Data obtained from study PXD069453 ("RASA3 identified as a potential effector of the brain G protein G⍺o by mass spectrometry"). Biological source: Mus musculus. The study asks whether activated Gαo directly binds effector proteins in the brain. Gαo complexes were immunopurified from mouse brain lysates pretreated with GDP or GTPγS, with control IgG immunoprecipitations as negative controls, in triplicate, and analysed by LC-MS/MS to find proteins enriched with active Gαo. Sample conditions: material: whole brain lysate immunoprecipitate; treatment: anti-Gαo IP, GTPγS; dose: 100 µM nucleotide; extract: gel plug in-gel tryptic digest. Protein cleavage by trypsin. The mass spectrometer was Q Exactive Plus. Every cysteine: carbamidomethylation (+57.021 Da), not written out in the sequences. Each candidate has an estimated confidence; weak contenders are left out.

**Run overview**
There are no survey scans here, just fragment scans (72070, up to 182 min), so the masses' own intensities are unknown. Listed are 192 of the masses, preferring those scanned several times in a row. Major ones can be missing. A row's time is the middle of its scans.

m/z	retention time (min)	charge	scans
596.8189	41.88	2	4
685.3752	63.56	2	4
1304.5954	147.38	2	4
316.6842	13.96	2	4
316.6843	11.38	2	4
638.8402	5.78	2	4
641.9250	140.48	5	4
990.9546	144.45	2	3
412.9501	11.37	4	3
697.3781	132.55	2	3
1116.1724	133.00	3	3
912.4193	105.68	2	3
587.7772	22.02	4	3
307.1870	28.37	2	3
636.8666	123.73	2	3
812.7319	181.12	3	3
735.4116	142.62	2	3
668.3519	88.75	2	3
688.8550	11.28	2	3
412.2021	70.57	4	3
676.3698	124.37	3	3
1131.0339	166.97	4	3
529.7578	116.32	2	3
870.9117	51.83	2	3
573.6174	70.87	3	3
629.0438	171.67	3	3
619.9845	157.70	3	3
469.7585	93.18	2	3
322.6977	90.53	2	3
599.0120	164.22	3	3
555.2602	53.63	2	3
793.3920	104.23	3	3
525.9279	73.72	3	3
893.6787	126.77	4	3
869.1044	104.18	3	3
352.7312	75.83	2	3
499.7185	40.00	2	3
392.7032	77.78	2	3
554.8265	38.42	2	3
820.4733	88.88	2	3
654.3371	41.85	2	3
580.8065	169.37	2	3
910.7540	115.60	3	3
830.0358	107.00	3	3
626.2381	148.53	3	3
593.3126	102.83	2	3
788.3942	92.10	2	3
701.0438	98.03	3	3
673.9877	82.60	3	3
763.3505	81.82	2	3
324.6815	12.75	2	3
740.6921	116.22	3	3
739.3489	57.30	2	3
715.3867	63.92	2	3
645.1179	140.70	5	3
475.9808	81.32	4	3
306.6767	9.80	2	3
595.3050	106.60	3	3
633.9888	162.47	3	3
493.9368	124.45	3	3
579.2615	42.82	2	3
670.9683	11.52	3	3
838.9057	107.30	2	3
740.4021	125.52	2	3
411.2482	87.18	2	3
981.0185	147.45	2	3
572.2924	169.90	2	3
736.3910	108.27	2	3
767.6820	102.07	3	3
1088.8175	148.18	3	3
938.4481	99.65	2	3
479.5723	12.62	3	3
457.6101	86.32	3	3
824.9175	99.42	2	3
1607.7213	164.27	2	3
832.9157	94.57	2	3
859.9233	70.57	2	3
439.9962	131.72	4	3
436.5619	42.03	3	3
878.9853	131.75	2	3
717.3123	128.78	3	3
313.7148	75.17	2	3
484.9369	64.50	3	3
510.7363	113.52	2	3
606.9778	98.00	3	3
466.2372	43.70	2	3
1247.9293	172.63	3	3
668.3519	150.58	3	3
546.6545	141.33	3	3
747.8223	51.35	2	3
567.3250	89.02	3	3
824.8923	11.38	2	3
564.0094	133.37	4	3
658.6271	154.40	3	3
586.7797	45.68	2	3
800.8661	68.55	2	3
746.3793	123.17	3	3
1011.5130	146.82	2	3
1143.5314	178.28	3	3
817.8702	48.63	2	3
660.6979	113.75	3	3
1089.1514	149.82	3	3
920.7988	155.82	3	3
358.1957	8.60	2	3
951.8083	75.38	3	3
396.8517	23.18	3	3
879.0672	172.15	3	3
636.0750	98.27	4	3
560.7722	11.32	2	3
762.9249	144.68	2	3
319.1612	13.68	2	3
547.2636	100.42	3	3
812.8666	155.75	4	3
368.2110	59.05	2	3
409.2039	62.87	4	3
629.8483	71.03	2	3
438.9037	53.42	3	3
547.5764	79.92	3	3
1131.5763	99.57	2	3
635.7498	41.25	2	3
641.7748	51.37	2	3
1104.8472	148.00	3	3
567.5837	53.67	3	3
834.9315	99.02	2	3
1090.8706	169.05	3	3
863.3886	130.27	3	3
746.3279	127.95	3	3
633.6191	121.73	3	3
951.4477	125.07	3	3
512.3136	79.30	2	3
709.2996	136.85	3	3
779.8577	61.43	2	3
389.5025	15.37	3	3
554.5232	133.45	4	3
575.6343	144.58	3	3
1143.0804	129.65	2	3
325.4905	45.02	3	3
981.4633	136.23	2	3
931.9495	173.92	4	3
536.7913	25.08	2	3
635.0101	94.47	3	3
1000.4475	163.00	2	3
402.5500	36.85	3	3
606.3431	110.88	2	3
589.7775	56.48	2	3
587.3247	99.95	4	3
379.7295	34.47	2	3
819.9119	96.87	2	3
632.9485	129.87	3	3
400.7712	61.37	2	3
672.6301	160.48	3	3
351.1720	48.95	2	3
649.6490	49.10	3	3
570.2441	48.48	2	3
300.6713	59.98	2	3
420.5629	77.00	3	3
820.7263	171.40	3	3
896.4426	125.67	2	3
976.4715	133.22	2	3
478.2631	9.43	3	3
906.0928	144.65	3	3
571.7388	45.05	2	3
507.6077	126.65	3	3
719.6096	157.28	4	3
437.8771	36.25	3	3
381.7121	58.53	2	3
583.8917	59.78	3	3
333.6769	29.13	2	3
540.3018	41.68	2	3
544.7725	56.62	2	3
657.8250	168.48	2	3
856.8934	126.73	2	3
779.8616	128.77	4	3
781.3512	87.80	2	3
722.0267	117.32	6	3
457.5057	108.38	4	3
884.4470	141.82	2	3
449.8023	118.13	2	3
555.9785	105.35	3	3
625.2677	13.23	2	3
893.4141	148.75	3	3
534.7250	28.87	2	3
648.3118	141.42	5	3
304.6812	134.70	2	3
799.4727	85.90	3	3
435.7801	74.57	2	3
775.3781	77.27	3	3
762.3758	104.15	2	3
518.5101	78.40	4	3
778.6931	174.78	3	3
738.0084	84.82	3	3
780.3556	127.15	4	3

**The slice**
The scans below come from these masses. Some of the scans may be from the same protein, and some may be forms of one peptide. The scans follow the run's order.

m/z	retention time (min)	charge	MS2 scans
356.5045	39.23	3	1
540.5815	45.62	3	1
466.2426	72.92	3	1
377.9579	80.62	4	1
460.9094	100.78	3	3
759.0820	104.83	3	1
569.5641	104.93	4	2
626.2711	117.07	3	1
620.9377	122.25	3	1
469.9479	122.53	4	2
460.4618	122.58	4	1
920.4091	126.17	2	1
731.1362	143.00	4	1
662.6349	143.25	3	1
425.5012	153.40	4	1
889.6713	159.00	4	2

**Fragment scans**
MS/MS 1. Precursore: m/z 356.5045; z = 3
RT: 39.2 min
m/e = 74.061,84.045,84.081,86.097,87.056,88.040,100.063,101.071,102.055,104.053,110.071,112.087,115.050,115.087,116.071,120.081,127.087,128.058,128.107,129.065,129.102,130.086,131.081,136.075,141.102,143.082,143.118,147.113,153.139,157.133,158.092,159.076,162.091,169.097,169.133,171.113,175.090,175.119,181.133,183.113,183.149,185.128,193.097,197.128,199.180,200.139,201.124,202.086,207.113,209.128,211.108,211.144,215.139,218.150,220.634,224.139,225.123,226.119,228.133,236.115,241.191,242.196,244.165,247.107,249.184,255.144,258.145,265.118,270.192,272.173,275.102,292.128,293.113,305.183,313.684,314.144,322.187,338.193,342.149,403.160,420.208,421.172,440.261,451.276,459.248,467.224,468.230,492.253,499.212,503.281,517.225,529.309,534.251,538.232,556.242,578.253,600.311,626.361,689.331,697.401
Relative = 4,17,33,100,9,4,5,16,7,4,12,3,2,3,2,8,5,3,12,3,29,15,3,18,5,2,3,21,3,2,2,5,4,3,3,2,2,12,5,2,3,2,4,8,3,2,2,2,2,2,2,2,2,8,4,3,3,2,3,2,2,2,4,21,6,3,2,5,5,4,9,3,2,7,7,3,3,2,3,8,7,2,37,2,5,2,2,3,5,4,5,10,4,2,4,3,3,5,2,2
Fragment annotation:
ion	m/z
imm. L/I	86.097
imm. K-NH3	84.081
y(1)-H2O	129.102
y(1)	147.113
imm. Y	136.075
imm. E-H2O	84.045
imm. Q	101.071
y(1)-NH3	130.086
imm. N	87.056
b(2)-H2O	275.102
y(2)	218.150
b(3)-H2O	403.160
a(1)	102.055
y(4)	420.208
y(3)	305.183
b(4)-NH3	517.225
a(2)	265.118
b(4)	534.251
imm. D	88.040
y(1)²⁺	74.061
y(2)-NH3	201.124
b(2)	293.113
y(2)-H2O	200.139
b(3)	421.172
Best candidate: EYQLNDSAK
Confidence: very high
From: Guanine nucleotide-binding protein G(o) subunit alpha (Gnao1, P18872)

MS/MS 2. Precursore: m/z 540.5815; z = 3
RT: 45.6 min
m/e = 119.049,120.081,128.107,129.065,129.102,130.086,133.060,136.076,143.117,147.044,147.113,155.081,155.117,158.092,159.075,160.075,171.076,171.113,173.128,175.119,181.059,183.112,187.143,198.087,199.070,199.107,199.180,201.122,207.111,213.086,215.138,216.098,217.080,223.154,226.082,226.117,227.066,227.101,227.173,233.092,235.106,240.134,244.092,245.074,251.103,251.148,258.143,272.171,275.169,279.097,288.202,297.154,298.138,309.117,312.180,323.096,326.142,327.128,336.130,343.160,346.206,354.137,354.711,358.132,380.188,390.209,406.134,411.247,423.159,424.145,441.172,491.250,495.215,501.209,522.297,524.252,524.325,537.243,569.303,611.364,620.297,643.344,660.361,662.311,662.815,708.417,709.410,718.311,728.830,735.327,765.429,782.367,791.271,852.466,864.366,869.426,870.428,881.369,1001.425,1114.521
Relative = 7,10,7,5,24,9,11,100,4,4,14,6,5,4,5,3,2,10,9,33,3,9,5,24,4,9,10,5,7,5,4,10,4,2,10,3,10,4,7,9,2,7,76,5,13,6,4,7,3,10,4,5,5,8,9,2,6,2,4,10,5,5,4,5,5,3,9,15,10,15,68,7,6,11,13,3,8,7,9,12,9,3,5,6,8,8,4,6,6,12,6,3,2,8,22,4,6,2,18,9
Fragment annotation:
ion	m/z
imm. Y	136.076
y(1)	175.119
y(7)	864.366
y(8)	1001.425
a(2)	251.103
y(6)	735.327
y(8)²⁺	501.209
b(2)	279.097
int DQV	343.160
y(5)	620.297
y(9)	1114.521
y(11)-NH3²⁺	662.815
y(4)	491.250
y(12)²⁺	728.830
y(11)-H2O²⁺	662.311
int LHED	495.215
int LHE	380.188
y(1)-NH3	158.092
y(3)	390.209
Best candidate: YDQVLHEDETTNR
Confidence: very high
From: Guanine nucleotide-binding protein G(o) subunit alpha (Gnao1, P18872)

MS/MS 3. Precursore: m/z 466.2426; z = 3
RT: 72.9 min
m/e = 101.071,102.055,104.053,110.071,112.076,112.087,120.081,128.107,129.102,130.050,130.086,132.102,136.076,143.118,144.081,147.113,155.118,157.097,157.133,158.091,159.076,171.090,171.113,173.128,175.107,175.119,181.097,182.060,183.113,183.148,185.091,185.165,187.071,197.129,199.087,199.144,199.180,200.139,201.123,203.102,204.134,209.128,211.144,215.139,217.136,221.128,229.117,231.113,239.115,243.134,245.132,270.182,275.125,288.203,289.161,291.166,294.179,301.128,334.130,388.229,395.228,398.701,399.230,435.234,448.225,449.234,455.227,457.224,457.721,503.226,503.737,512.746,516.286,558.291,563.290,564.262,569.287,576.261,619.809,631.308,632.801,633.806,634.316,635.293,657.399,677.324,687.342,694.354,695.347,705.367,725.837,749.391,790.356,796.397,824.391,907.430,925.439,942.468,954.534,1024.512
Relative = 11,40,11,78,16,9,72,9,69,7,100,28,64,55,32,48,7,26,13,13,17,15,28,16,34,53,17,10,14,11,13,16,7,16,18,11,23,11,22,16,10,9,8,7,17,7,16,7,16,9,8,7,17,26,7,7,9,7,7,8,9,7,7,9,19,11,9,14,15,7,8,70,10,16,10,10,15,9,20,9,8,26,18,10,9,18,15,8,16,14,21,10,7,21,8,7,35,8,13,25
Fragment annotation:
ion	m/z
y(1)-NH3	130.086
imm. H	110.071
imm. F	120.081
y(1)-H2O	129.102
y(1)	147.113
imm. E	102.055
y(7)	925.439
a(2)	175.107
y(8)	1024.512
y(6)	796.397
y(5)	695.347
b(2)	203.102
b(2)-H2O	185.091
y(2)	294.179
y(3)	395.228
y(7)-H2O	907.430
int GIV	270.182
int TH[Oxidation]FT	503.226
y(6)²⁺	398.701
Best candidate: TTGIVETH[Oxidation]FTFK
Confidence: low
From: Guanine nucleotide-binding protein G(o) subunit alpha (Gnao1, P18872) (or a close relative), if the peptide is right

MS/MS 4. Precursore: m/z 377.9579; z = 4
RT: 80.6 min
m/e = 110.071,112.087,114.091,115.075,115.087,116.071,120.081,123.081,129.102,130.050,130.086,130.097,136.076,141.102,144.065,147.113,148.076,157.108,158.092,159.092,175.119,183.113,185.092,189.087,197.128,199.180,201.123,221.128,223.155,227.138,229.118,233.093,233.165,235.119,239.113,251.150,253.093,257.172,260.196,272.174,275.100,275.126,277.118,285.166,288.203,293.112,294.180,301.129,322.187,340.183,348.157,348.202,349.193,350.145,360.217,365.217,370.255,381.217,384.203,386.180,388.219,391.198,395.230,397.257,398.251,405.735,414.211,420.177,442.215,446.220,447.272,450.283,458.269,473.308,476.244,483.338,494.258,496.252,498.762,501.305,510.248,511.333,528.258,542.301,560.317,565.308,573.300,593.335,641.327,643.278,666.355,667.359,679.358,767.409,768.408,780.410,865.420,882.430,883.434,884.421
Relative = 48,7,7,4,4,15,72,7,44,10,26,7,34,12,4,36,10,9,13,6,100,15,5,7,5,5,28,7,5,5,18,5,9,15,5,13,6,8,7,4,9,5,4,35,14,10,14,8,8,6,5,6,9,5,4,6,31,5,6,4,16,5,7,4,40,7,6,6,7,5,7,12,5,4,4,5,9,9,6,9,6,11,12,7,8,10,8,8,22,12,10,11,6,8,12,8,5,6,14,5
Fragment annotation:
ion	m/z
imm. F	120.081
imm. H	110.071
y(1)-H2O	129.102
y(1)	147.113
y(1)-NH3	130.086
b(4)	388.219
y(2)	294.180
b(5)	501.305
y(8)-NH3²⁺	496.252
y(6)	780.410
y(4)	542.301
y(3)	395.230
y(5)	679.358
b(7)²⁺	365.217
y(5)²⁺	340.183
y(7)-H2O²⁺	446.220
a(5)	473.308
Best candidate: KTTGIVETHFTFK
Confidence: very high
From: Guanine nucleotide-binding protein G(o) subunit alpha (Gnao1, P18872) (or a close relative)

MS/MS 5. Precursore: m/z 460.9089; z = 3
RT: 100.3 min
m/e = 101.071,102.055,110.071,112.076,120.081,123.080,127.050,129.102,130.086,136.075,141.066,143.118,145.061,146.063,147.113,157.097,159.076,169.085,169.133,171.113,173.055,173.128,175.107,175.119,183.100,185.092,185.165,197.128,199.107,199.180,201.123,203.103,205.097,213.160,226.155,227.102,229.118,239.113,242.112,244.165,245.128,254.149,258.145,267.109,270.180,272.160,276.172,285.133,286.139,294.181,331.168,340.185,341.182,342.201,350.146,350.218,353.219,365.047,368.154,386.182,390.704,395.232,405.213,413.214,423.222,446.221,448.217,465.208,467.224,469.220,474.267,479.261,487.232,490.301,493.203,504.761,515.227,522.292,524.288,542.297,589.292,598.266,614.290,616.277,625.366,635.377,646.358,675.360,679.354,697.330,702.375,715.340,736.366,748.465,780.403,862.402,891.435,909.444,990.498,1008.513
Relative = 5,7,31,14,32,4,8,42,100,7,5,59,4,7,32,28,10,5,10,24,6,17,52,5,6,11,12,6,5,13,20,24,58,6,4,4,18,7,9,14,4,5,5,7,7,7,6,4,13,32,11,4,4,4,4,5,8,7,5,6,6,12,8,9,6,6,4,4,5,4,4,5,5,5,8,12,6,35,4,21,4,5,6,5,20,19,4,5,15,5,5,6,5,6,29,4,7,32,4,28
Compared with scan 4, the neutral mass is about 128.10 Da lighter. Shared peaks include scan 4's y(1), y(2), y(3), y(4), y(5), y(5)²⁺ and y(6).
Fragment annotation:
ion	m/z
y(1)-NH3	130.086
int GI-CO	143.118
a(2)	175.107
y(1)-H2O	129.102
imm. F	120.081
y(1)	147.113
y(7)	909.444
y(2)	294.181
imm. H	110.071
y(6)	780.403
y(8)	1008.513
int GI	171.113
b(2)	203.103
y(4)	542.297
int VE-CO	201.123
int VE	229.118
y(5)	679.354
int IV-CO	185.165
y(8)²⁺	504.761
y(3)	395.232
b(2)-H2O	185.092
int TG	159.076
b(3)-H2O	242.112
imm. E	102.055
int TH	239.113
int GIV	270.180
int TGI	272.160
y(7)-H2O	891.435
y(7)-H2O²⁺	446.221
int ETHF	515.227
int IV	213.160
y(2)-H2O	276.172
int THF	386.182
y(6)²⁺	390.704
int ETH	368.154
int TG-H2O	141.066
int VETH	467.224
int THFT	487.232
int TGI-H2O	254.149
y(4)-H2O	524.288
int ETH-H2O	350.146
y(5)²⁺	340.185
int IVE	342.201
int HF	285.133
y(8)-H2O	990.498
Best candidate: TTGIVETHFTFK
Confidence: very high
From: Guanine nucleotide-binding protein G(o) subunit alpha (Gnao1, P18872) (or a close relative)

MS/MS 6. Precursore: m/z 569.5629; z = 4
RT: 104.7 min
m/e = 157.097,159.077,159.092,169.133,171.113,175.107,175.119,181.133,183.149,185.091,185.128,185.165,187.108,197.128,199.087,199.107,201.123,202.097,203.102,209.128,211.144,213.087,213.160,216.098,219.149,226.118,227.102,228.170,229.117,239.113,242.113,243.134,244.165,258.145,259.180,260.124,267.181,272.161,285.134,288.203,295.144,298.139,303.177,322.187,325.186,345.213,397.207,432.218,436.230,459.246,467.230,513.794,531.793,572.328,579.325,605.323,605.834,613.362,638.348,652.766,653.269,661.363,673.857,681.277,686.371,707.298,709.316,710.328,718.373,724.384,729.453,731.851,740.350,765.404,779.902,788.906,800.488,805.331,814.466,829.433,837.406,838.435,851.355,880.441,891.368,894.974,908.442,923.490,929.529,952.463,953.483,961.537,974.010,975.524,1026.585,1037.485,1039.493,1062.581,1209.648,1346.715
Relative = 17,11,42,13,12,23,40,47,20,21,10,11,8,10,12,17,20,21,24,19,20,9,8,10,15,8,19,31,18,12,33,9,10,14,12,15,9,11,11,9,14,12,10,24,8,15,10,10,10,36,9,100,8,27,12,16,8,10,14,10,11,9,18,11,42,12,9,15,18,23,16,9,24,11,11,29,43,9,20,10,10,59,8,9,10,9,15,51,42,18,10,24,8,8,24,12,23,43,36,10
Fragment annotation:
ion	m/z
y(13)²⁺	838.435
y(15)²⁺	923.490
y(8)	1062.581
b(9)	929.529
y(5)	686.371
y(1)	175.119
y(9)	1209.648
y(3)	459.246
int TTG-H2O	242.113
b(2)	228.170
y(12)²⁺	788.906
y(4)	572.328
y(2)	322.187
y(7)	961.537
y(11)²⁺	724.384
y(6)	814.466
b(2)-NH3	211.144
y(10)²⁺	673.857
y(9)²⁺	605.323
int TTG	260.124
y(12)-H2O²⁺	779.902
y(6)³⁺	272.161
y(10)	1346.715
y(13)-H2O²⁺	829.433
y(14)²⁺	894.974
y(8)²⁺	531.793
y(16)²⁺	974.010
Best candidate: VKTTGIVETHFTFKNLHFR
Confidence: very high
From: Guanine nucleotide-binding protein G(o) subunit alpha (Gnao1, P18872)

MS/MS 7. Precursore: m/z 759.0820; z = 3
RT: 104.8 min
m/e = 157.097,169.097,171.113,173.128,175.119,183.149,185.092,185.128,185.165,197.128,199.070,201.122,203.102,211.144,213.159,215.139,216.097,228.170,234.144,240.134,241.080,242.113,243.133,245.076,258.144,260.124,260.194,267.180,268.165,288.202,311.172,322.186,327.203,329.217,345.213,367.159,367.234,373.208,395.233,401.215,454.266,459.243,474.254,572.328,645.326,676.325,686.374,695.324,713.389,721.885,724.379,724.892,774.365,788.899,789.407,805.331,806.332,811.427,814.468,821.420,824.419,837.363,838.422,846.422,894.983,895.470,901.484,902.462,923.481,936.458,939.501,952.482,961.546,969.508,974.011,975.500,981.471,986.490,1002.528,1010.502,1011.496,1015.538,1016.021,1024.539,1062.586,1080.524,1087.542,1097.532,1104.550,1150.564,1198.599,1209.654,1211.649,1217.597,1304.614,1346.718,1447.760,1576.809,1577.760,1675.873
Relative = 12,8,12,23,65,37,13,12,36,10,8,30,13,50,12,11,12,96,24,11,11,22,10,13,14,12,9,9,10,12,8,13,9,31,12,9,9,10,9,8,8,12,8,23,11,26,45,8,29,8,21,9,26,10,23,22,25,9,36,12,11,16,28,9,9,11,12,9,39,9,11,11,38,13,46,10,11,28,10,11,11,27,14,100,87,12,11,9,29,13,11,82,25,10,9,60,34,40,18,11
The same neutral mass as scan 6, at another charge and at about the same time. Recurring here: that scan's y(8), y(9), y(10), y(11)²⁺, y(12)²⁺, y(14)²⁺, y(15)²⁺ and y(16)²⁺.
Fragment annotation:
ion	m/z
y(17)²⁺	1024.539
b(2)	228.170
y(8)	1062.586
y(9)	1209.654
y(1)	175.119
y(10)	1346.718
b(2)-NH3	211.144
y(16)²⁺	974.011
y(5)	686.374
y(12)	1576.809
y(15)²⁺	923.481
y(7)	961.546
int IV-CO	185.165
y(6)	814.468
y(11)	1447.760
b(3)	329.217
y(17)-H2O²⁺	1015.538
y(4)	572.328
int TTG-H2O	242.113
y(11)²⁺	724.379
y(17)-NH3²⁺	1016.021
y(2)	322.186
int TT	203.102
int TT-H2O	185.092
int TTG	260.124
y(3)	459.243
int IV	213.159
int GI	171.113
y(13)	1675.873
y(12)²⁺	788.899
int TTGI	373.208
y(14)²⁺	894.983
Best candidate: VKTTGIVETHFTFKNLHFR
Confidence: very high
From: Guanine nucleotide-binding protein G(o) subunit alpha (Gnao1, P18872)

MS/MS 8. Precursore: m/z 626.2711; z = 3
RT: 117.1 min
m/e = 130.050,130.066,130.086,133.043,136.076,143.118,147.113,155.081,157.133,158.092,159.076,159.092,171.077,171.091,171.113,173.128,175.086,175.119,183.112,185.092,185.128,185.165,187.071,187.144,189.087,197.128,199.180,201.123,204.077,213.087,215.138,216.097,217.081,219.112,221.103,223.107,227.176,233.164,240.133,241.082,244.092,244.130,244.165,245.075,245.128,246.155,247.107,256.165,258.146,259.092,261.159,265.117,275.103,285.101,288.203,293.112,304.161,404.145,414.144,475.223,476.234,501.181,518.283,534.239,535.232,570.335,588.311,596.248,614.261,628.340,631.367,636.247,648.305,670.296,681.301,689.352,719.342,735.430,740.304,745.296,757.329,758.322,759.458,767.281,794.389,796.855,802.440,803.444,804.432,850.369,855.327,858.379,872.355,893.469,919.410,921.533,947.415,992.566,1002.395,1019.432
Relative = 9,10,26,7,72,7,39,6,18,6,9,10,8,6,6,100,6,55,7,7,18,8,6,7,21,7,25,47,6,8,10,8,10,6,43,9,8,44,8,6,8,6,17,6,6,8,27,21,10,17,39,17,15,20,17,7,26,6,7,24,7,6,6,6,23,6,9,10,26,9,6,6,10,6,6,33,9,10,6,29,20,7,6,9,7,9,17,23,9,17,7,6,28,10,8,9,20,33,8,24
Fragment annotation:
ion	m/z
b(2)-CH4SO	221.103
y(1)	147.113
y(2)	261.159
b(6)	745.296
y(7)	872.355
y(1)-NH3	130.086
b(5)	614.261
y(8)	1019.432
y(4)	535.232
b(2)	285.101
b(5)-H2O	596.248
y(5)	648.305
y(13)²⁺	796.855
y(8)-NH3	1002.395
b(7)-CH4SO	794.389
imm. C(cam)	133.043
y(7)-NH3	855.327
b(3)	414.144
b(7)	858.379
y(2)-NH3	244.130
b(4)	501.181
b(6)-CH4SO	681.301
Best candidate: M[Oxidation]HESLMLFDSICNNK + a sodium ion in place of a proton (+21.982 Da) (site open)
Confidence: high
From: Guanine nucleotide-binding protein G(o) subunit alpha (Gnao1, P18872)

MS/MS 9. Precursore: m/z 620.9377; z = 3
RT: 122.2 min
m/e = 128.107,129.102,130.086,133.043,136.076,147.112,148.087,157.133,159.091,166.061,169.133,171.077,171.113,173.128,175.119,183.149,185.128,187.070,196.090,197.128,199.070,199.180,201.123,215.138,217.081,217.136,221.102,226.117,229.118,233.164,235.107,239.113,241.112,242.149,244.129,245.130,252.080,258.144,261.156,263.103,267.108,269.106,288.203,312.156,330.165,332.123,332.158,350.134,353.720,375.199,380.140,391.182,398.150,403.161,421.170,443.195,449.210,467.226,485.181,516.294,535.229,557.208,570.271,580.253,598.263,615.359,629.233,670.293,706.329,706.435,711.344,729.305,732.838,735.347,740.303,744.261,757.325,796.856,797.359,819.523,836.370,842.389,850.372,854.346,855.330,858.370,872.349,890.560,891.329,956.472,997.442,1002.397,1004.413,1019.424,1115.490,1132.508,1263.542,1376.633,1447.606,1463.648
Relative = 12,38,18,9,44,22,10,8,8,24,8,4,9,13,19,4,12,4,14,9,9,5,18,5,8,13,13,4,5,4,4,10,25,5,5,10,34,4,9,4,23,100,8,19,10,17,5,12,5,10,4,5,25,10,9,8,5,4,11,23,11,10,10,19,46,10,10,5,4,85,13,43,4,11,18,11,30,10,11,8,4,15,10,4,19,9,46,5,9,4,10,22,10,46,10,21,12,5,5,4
Against scan 8, the neutral mass is about 16.00 Da lighter. The peaks in common include that scan's y(1), y(2), y(4), y(7), y(8) and y(13)²⁺. Moved by the same mass: that scan's b(2) to 269.106, b(3) to 398.150, b(4) to 485.181, b(5) to 598.263, b(6) to 729.305.
Fragment annotation:
ion	m/z
b(2)	269.106
b(5)	598.263
y(8)	1019.424
y(7)	872.349
b(6)	729.305
y(1)-H2O	129.102
a(2)	241.112
b(3)	398.150
y(8)-NH3	1002.397
y(1)	147.112
y(9)	1132.508
int ESL-H2O	312.156
y(7)-NH3	855.330
b(5)-H2O	580.253
y(1)-NH3	130.086
b(7)	842.389
y(10)	1263.542
y(4)	535.229
b(4)	485.181
y(13)²⁺ iso1	797.359
y(6)	735.347
a(5)	570.271
y(13)²⁺	796.856
int ESL	330.165
y(9)-NH3	1115.490
y(3)	375.199
y(2)	261.156
imm. C(cam)	133.043
y(2)-NH3	244.129
y(11)	1376.633
y(12)	1463.648
y(7)-H2O	854.346
int HESL	467.226
b(3)-H2O	380.140
Best candidate: MHESLMLFDSICNNK plus a sodium ion in place of a proton (+21.982 Da), site not determined
Confidence: high
From: Guanine nucleotide-binding protein G(o) subunit alpha (Gnao1, P18872)

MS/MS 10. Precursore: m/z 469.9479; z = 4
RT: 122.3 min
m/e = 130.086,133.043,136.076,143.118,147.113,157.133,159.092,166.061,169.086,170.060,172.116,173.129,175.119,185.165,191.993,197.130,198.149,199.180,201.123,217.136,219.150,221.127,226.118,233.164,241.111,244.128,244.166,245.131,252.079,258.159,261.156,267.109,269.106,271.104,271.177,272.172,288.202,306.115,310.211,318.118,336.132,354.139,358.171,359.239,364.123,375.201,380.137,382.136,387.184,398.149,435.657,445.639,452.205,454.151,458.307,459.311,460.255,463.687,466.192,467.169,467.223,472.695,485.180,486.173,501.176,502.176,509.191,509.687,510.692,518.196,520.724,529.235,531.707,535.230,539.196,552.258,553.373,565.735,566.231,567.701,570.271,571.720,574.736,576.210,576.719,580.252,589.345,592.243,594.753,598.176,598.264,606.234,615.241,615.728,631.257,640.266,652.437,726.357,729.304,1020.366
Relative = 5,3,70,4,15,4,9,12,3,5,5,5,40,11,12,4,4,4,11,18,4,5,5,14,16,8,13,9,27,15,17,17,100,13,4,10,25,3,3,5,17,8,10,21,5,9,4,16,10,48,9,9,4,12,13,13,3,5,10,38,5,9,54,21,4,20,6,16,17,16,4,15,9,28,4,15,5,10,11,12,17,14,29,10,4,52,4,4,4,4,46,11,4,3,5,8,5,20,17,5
Compared with scan 9, this peptide measures about 15.97 Da heavier. The peaks in common include that scan's b(3), b(4), b(5), b(6), y(1), y(2), y(3) and y(4).
Fragment annotation:
ion	m/z
b(2)	269.106
b(4)	485.180
b(5)-H2O	580.252
b(3)	398.149
b(5)	598.264
b(4)-H2O	467.169
y(9)²⁺	574.736
y(4)	535.230
int LM-CO	217.136
int HE	267.109
b(6)	729.304
int HES-H2O	336.132
a(5)	570.271
y(2)	261.156
a(2)	241.111
y(8)-NH3²⁺	509.687
y(8)²⁺	518.196
y(1)	147.113
b(9)²⁺	571.720
b(10)-H2O²⁺	606.234
y(9)-NH3²⁺	566.231
int SL	201.123
y(3)-NH3	358.171
y(9)-H2O²⁺	565.735
y(3)	375.201
int LM	245.131
y(7)-H2O²⁺	435.657
int HES	354.139
y(2)-NH3	244.128
y(8)-H2O²⁺	509.191
int HESL	467.223
y(1)-NH3	130.086
int SL-CO	173.129
y(10)-H2O²⁺	631.257
b(3)-H2O	380.137
b(10)²⁺	615.241
imm. C(cam)	133.043
Best candidate: MHESLMLFDSICNNK, carrying a calcium ion in place of two protons (+37.947 Da) at an undetermined site
Confidence: high
From: Guanine nucleotide-binding protein G(o) subunit alpha (Gnao1, P18872)

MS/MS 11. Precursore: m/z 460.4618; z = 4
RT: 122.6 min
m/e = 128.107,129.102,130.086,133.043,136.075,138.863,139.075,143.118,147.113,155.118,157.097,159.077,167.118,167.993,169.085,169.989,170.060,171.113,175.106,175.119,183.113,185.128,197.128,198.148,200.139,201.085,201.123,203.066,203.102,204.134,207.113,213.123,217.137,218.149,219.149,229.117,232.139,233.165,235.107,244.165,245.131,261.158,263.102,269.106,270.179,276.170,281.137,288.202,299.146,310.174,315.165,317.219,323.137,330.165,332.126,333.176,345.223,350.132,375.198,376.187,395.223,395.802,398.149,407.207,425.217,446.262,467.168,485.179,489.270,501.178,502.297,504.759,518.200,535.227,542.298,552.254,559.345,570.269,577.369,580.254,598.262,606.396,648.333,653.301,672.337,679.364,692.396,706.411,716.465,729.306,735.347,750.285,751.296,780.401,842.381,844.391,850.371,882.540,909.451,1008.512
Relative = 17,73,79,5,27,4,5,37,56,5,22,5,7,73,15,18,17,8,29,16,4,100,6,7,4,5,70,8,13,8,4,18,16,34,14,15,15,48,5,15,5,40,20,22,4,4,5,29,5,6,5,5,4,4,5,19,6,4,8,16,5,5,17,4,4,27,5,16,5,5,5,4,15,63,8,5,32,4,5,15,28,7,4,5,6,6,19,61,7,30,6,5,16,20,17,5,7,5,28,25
Against scan 9, the neutral mass is about 21.97 Da lighter. Recurring here: that scan's b(5), b(6), b(7), y(1), y(2), y(3), y(4) and y(6). Moved by the same mass: scan 9's y(7) to 850.371.
Fragment annotation:
ion	m/z
y(1)-NH3	130.086
y(1)-H2O	129.102
y(4)	535.227
y(1)	147.113
y(2)	261.158
b(6)	729.306
b(5)	598.262
b(2)	269.106
b(7)	842.381
b(3)	398.149
b(4)	485.179
int LFD	376.187
y(4)-NH3	518.200
b(5)-H2O	580.254
y(3)	375.198
y(7)	850.371
y(6)	735.347
int FDS-H2O	332.126
b(4)-H2O	467.168
imm. C(cam)	133.043
a(5)	570.269
int ESL	330.165
int FDS	350.132
Best candidate: MHESLMLFDSICNNK
Confidence: very high
From: Guanine nucleotide-binding protein G(o) subunit alpha (Gnao1, P18872)
Probable second peptide in the scan: TTGIVETHFTFK, 3+, precursor 460.91. Ions: b(2) 203.102, y(4) 542.298, y(6) 780.401, y(7) 909.451, y(8) 1008.512

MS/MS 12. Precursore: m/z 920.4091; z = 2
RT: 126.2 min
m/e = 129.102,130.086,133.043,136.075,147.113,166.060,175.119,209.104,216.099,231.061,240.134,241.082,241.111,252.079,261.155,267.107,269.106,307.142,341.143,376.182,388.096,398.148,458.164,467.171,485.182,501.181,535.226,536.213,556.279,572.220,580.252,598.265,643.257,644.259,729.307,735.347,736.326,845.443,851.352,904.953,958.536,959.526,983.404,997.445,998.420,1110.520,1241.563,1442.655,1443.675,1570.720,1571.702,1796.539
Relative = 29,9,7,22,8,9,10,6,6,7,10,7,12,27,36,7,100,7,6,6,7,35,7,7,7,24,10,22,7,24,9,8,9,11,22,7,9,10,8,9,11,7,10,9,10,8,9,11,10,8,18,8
Compared with scan 11, this peptide measures about 0.99 Da heavier. Shared peaks include scan 11's b(2), b(3), b(4), b(5), b(6), y(1) and y(2). Shifted by that mass: that scan's y(3) to 376.182, y(4) to 536.213, y(6) to 736.326, y(7) to 851.352.
Fragment annotation:
ion	m/z
b(2)	269.106
y(2)	261.155
b(3)	398.148
y(1)-H2O	129.102
y(4)	536.213
b(6)	729.307
y(13)	1571.702
a(2)	241.111
y(12)	1442.655
y(8)	998.420
y(1)-NH3	130.086
y(6)	736.326
b(5)-H2O	580.252
y(1)	147.113
y(7)	851.352
b(5)	598.265
b(4)	485.182
b(4)-H2O	467.171
imm. C(cam)	133.043
int HE	267.107
y(3)	376.182
Best candidate: MHESLMLFDSICN[Deamidated]NK
Confidence: high
From: Guanine nucleotide-binding protein G(o) subunit alpha (Gnao1, P18872)

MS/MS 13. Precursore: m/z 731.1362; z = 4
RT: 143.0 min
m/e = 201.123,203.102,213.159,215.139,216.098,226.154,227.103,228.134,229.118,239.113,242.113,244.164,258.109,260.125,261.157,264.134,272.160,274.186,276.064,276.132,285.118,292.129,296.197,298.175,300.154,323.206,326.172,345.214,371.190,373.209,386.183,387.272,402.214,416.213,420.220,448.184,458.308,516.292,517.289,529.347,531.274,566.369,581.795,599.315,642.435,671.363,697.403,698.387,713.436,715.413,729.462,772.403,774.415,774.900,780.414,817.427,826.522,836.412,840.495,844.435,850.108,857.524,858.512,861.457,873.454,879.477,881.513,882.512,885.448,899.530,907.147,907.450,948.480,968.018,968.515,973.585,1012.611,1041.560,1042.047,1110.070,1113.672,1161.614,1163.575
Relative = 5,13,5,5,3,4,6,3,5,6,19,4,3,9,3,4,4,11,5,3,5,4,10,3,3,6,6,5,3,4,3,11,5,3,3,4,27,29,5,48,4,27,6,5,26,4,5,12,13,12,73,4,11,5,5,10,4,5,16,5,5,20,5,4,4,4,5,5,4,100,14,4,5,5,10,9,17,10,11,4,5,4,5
Fragment annotation:
ion	m/z
y(5)	516.292
b(3)-H2O	242.113
b(2)	203.102
y(16)²⁺ iso1	968.515
y(17)²⁺	1041.560
b(3)	260.125
a(4)	345.214
y(21)³⁺	850.108
y(16)²⁺	968.018
b(4)	373.209
y(18)²⁺	1110.070
b(23)³⁺	873.454
b(8)²⁺	420.220
Best candidate: TTGIVETHFTFKNLHFRLFDVGGQR isolated at M+1
Confidence: moderate
Alternatives: TTGIVETHFTFKN[Deamidated]LHFRLFDVGGQR, very low
The extra dalton could be deamidation or an isotope peak.
From: Guanine nucleotide-binding protein G(o) subunit alpha (Gnao1, P18872)

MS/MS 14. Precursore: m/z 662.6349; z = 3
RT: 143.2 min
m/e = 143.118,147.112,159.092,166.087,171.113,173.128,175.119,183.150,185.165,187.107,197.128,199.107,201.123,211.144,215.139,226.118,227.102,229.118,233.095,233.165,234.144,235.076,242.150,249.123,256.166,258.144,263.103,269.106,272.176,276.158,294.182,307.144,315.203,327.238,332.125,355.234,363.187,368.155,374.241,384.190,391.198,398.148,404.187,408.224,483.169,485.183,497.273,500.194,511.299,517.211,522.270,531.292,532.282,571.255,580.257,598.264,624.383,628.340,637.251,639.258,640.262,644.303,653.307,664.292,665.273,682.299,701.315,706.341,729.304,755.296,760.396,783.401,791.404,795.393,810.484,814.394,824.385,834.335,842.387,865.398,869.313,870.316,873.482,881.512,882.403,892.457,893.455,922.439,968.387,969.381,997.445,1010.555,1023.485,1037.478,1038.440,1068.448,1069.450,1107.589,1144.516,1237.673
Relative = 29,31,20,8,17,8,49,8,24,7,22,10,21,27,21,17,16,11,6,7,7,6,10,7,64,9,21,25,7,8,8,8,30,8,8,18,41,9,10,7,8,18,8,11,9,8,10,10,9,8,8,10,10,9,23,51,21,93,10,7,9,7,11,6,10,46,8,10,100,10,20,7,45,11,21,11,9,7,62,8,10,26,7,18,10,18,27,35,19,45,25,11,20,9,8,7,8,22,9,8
Compared with scan 11, this peptide measures about 147.06 Da heavier. Recurring here: that scan's b(2), b(3), b(4), b(5), b(6) and b(7). Shifted by that mass: that scan's y(1) to 294.182 (y(2) here), y(2) to 408.224 (y(3) here), y(3) to 522.270 (y(4) here), y(4) to 682.299 (y(5) here), y(6) to 882.403 (y(7) here).
Fragment annotation:
ion	m/z
b(6)	729.304
b(7)	842.387
b(5)	598.264
y(5)	682.299
y(8)	997.445
b(2)	269.106
b(5)-H2O	580.257
b(3)	398.148
y(3)	408.224
y(6)	795.393
a(7)	814.394
y(7)	882.403
y(5)-NH3	665.273
y(9)	1144.516
b(7)-H2O	824.385
y(7)-NH3	865.398
b(4)	485.183
y(2)	294.182
y(3)-NH3	391.198
y(1)	166.087
y(4)	522.270
a(6)	701.315
Best candidate: MHESLMLFDSICNNKF
Confidence: very high
From: Guanine nucleotide-binding protein G(o) subunit alpha (Gnao1, P18872)

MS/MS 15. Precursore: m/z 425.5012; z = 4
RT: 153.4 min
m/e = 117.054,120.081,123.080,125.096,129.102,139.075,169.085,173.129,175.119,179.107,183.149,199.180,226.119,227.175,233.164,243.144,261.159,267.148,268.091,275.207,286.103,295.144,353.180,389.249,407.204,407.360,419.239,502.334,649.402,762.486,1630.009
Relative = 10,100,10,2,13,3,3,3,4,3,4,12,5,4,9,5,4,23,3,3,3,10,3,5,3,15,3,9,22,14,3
Fragment annotation:
ion	m/z
imm. F	120.081
a(2)	267.148
y(5)	649.402
y(6)	762.486
y(1)-H2O	129.102
int II-CO	199.180
b(2)	295.144
int FI-CO	233.164
y(4)	502.334
int NK	243.144
y(3)	389.249
int II	227.175
int FI	261.159
y(2)	275.207
Best candidate: FFIDTSIILFLNKK
Confidence: high
From: Guanine nucleotide-binding protein G(o) subunit alpha (Gnao1, P18872)

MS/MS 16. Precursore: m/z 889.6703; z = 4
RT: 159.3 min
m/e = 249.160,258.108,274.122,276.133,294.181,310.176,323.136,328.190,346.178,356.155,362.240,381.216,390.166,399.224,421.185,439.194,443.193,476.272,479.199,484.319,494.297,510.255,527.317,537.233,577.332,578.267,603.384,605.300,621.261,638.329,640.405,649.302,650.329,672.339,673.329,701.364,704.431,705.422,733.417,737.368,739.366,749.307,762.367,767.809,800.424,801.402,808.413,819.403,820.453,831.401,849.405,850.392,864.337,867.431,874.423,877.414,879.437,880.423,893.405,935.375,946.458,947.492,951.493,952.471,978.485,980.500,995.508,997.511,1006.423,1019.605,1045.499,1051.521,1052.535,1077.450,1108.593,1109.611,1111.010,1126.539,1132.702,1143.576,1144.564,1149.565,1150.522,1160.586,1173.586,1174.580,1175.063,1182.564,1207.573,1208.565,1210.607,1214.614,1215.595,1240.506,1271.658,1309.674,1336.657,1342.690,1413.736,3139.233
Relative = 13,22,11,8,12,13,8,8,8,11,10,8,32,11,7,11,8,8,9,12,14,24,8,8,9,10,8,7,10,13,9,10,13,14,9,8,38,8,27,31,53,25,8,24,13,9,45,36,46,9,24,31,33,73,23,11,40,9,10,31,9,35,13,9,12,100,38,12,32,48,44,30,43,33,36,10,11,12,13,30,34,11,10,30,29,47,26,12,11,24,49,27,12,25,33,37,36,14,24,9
Fragment annotation:
ion	m/z
y(8)	980.500
y(7)	867.431
y(6)	739.366
b(11)	1336.657
b(8)	947.492
int PEY	390.166
b(13)-NH3²⁺	737.368
y(7)-NH3	850.392
y(9)	1143.576
b(10)	1173.586
y(10)	1214.614
y(4)	510.255
y(7)-H2O	849.405
int DAA	258.108
b(7)	800.424
y(9)-NH3	1126.539
int SPLT	399.224
int PGSN	356.155
b(6)	640.405
int FPEY	537.233
b(5)	527.317
Best candidate: KSPLTICFPEYPGSNTYEDAAAYIQTQFESK
Confidence: high
From: Guanine nucleotide-binding protein G(o) subunit alpha (Gnao1, P18872)

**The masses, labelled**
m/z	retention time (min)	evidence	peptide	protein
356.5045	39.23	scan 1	EYQLNDSAK	Gnao1
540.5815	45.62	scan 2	YDQVLHEDETTNR	Gnao1
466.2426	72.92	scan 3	TTGIVETH[Oxidation]FTFK (only a guess)	Gnao1 (or a close relative), if the peptide is right
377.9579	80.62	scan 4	KTTGIVETHFTFK	Gnao1 (or a close relative)
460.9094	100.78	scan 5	TTGIVETHFTFK	Gnao1 (or a close relative)
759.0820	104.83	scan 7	VKTTGIVETHFTFKNLHFR	Gnao1
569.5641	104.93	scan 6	VKTTGIVETHFTFKNLHFR	Gnao1
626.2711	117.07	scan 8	M[Oxidation]HESLMLFDSICNNK with a sodium ion in place of a proton (+21.982 Da); the site is not settled	Gnao1
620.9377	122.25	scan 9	MHESLMLFDSICNNK + a sodium ion in place of a proton (+21.982 Da) (site open)	Gnao1
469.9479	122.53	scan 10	MHESLMLFDSICNNK with a calcium ion in place of two protons (+37.947 Da) (unlocalised)	Gnao1
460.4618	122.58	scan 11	MHESLMLFDSICNNK	Gnao1
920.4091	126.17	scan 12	MHESLMLFDSICN[Deamidated]NK	Gnao1
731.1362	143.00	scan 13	TTGIVETHFTFKNLHFRLFDVGGQR isolated at M+1 (uncertain)	Gnao1
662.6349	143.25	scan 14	MHESLMLFDSICNNKF	Gnao1
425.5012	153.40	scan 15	FFIDTSIILFLNKK	Gnao1
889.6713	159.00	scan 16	KSPLTICFPEYPGSNTYEDAAAYIQTQFESK	Gnao1

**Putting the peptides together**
- Scans 1, 2, 4, 5, 6, 7, 8, 9, 10, 11, 12, 13, 14, 15 and 16: 10 peptides of Guanine nucleotide-binding protein G(o) subunit alpha (Gnao1, P18872). These scans cover residues 146-154, 180-206, 231-272 and 281-311 of its 354 residues. 2 of the peptides could also come from a close relative. Scan 3 may belong here too.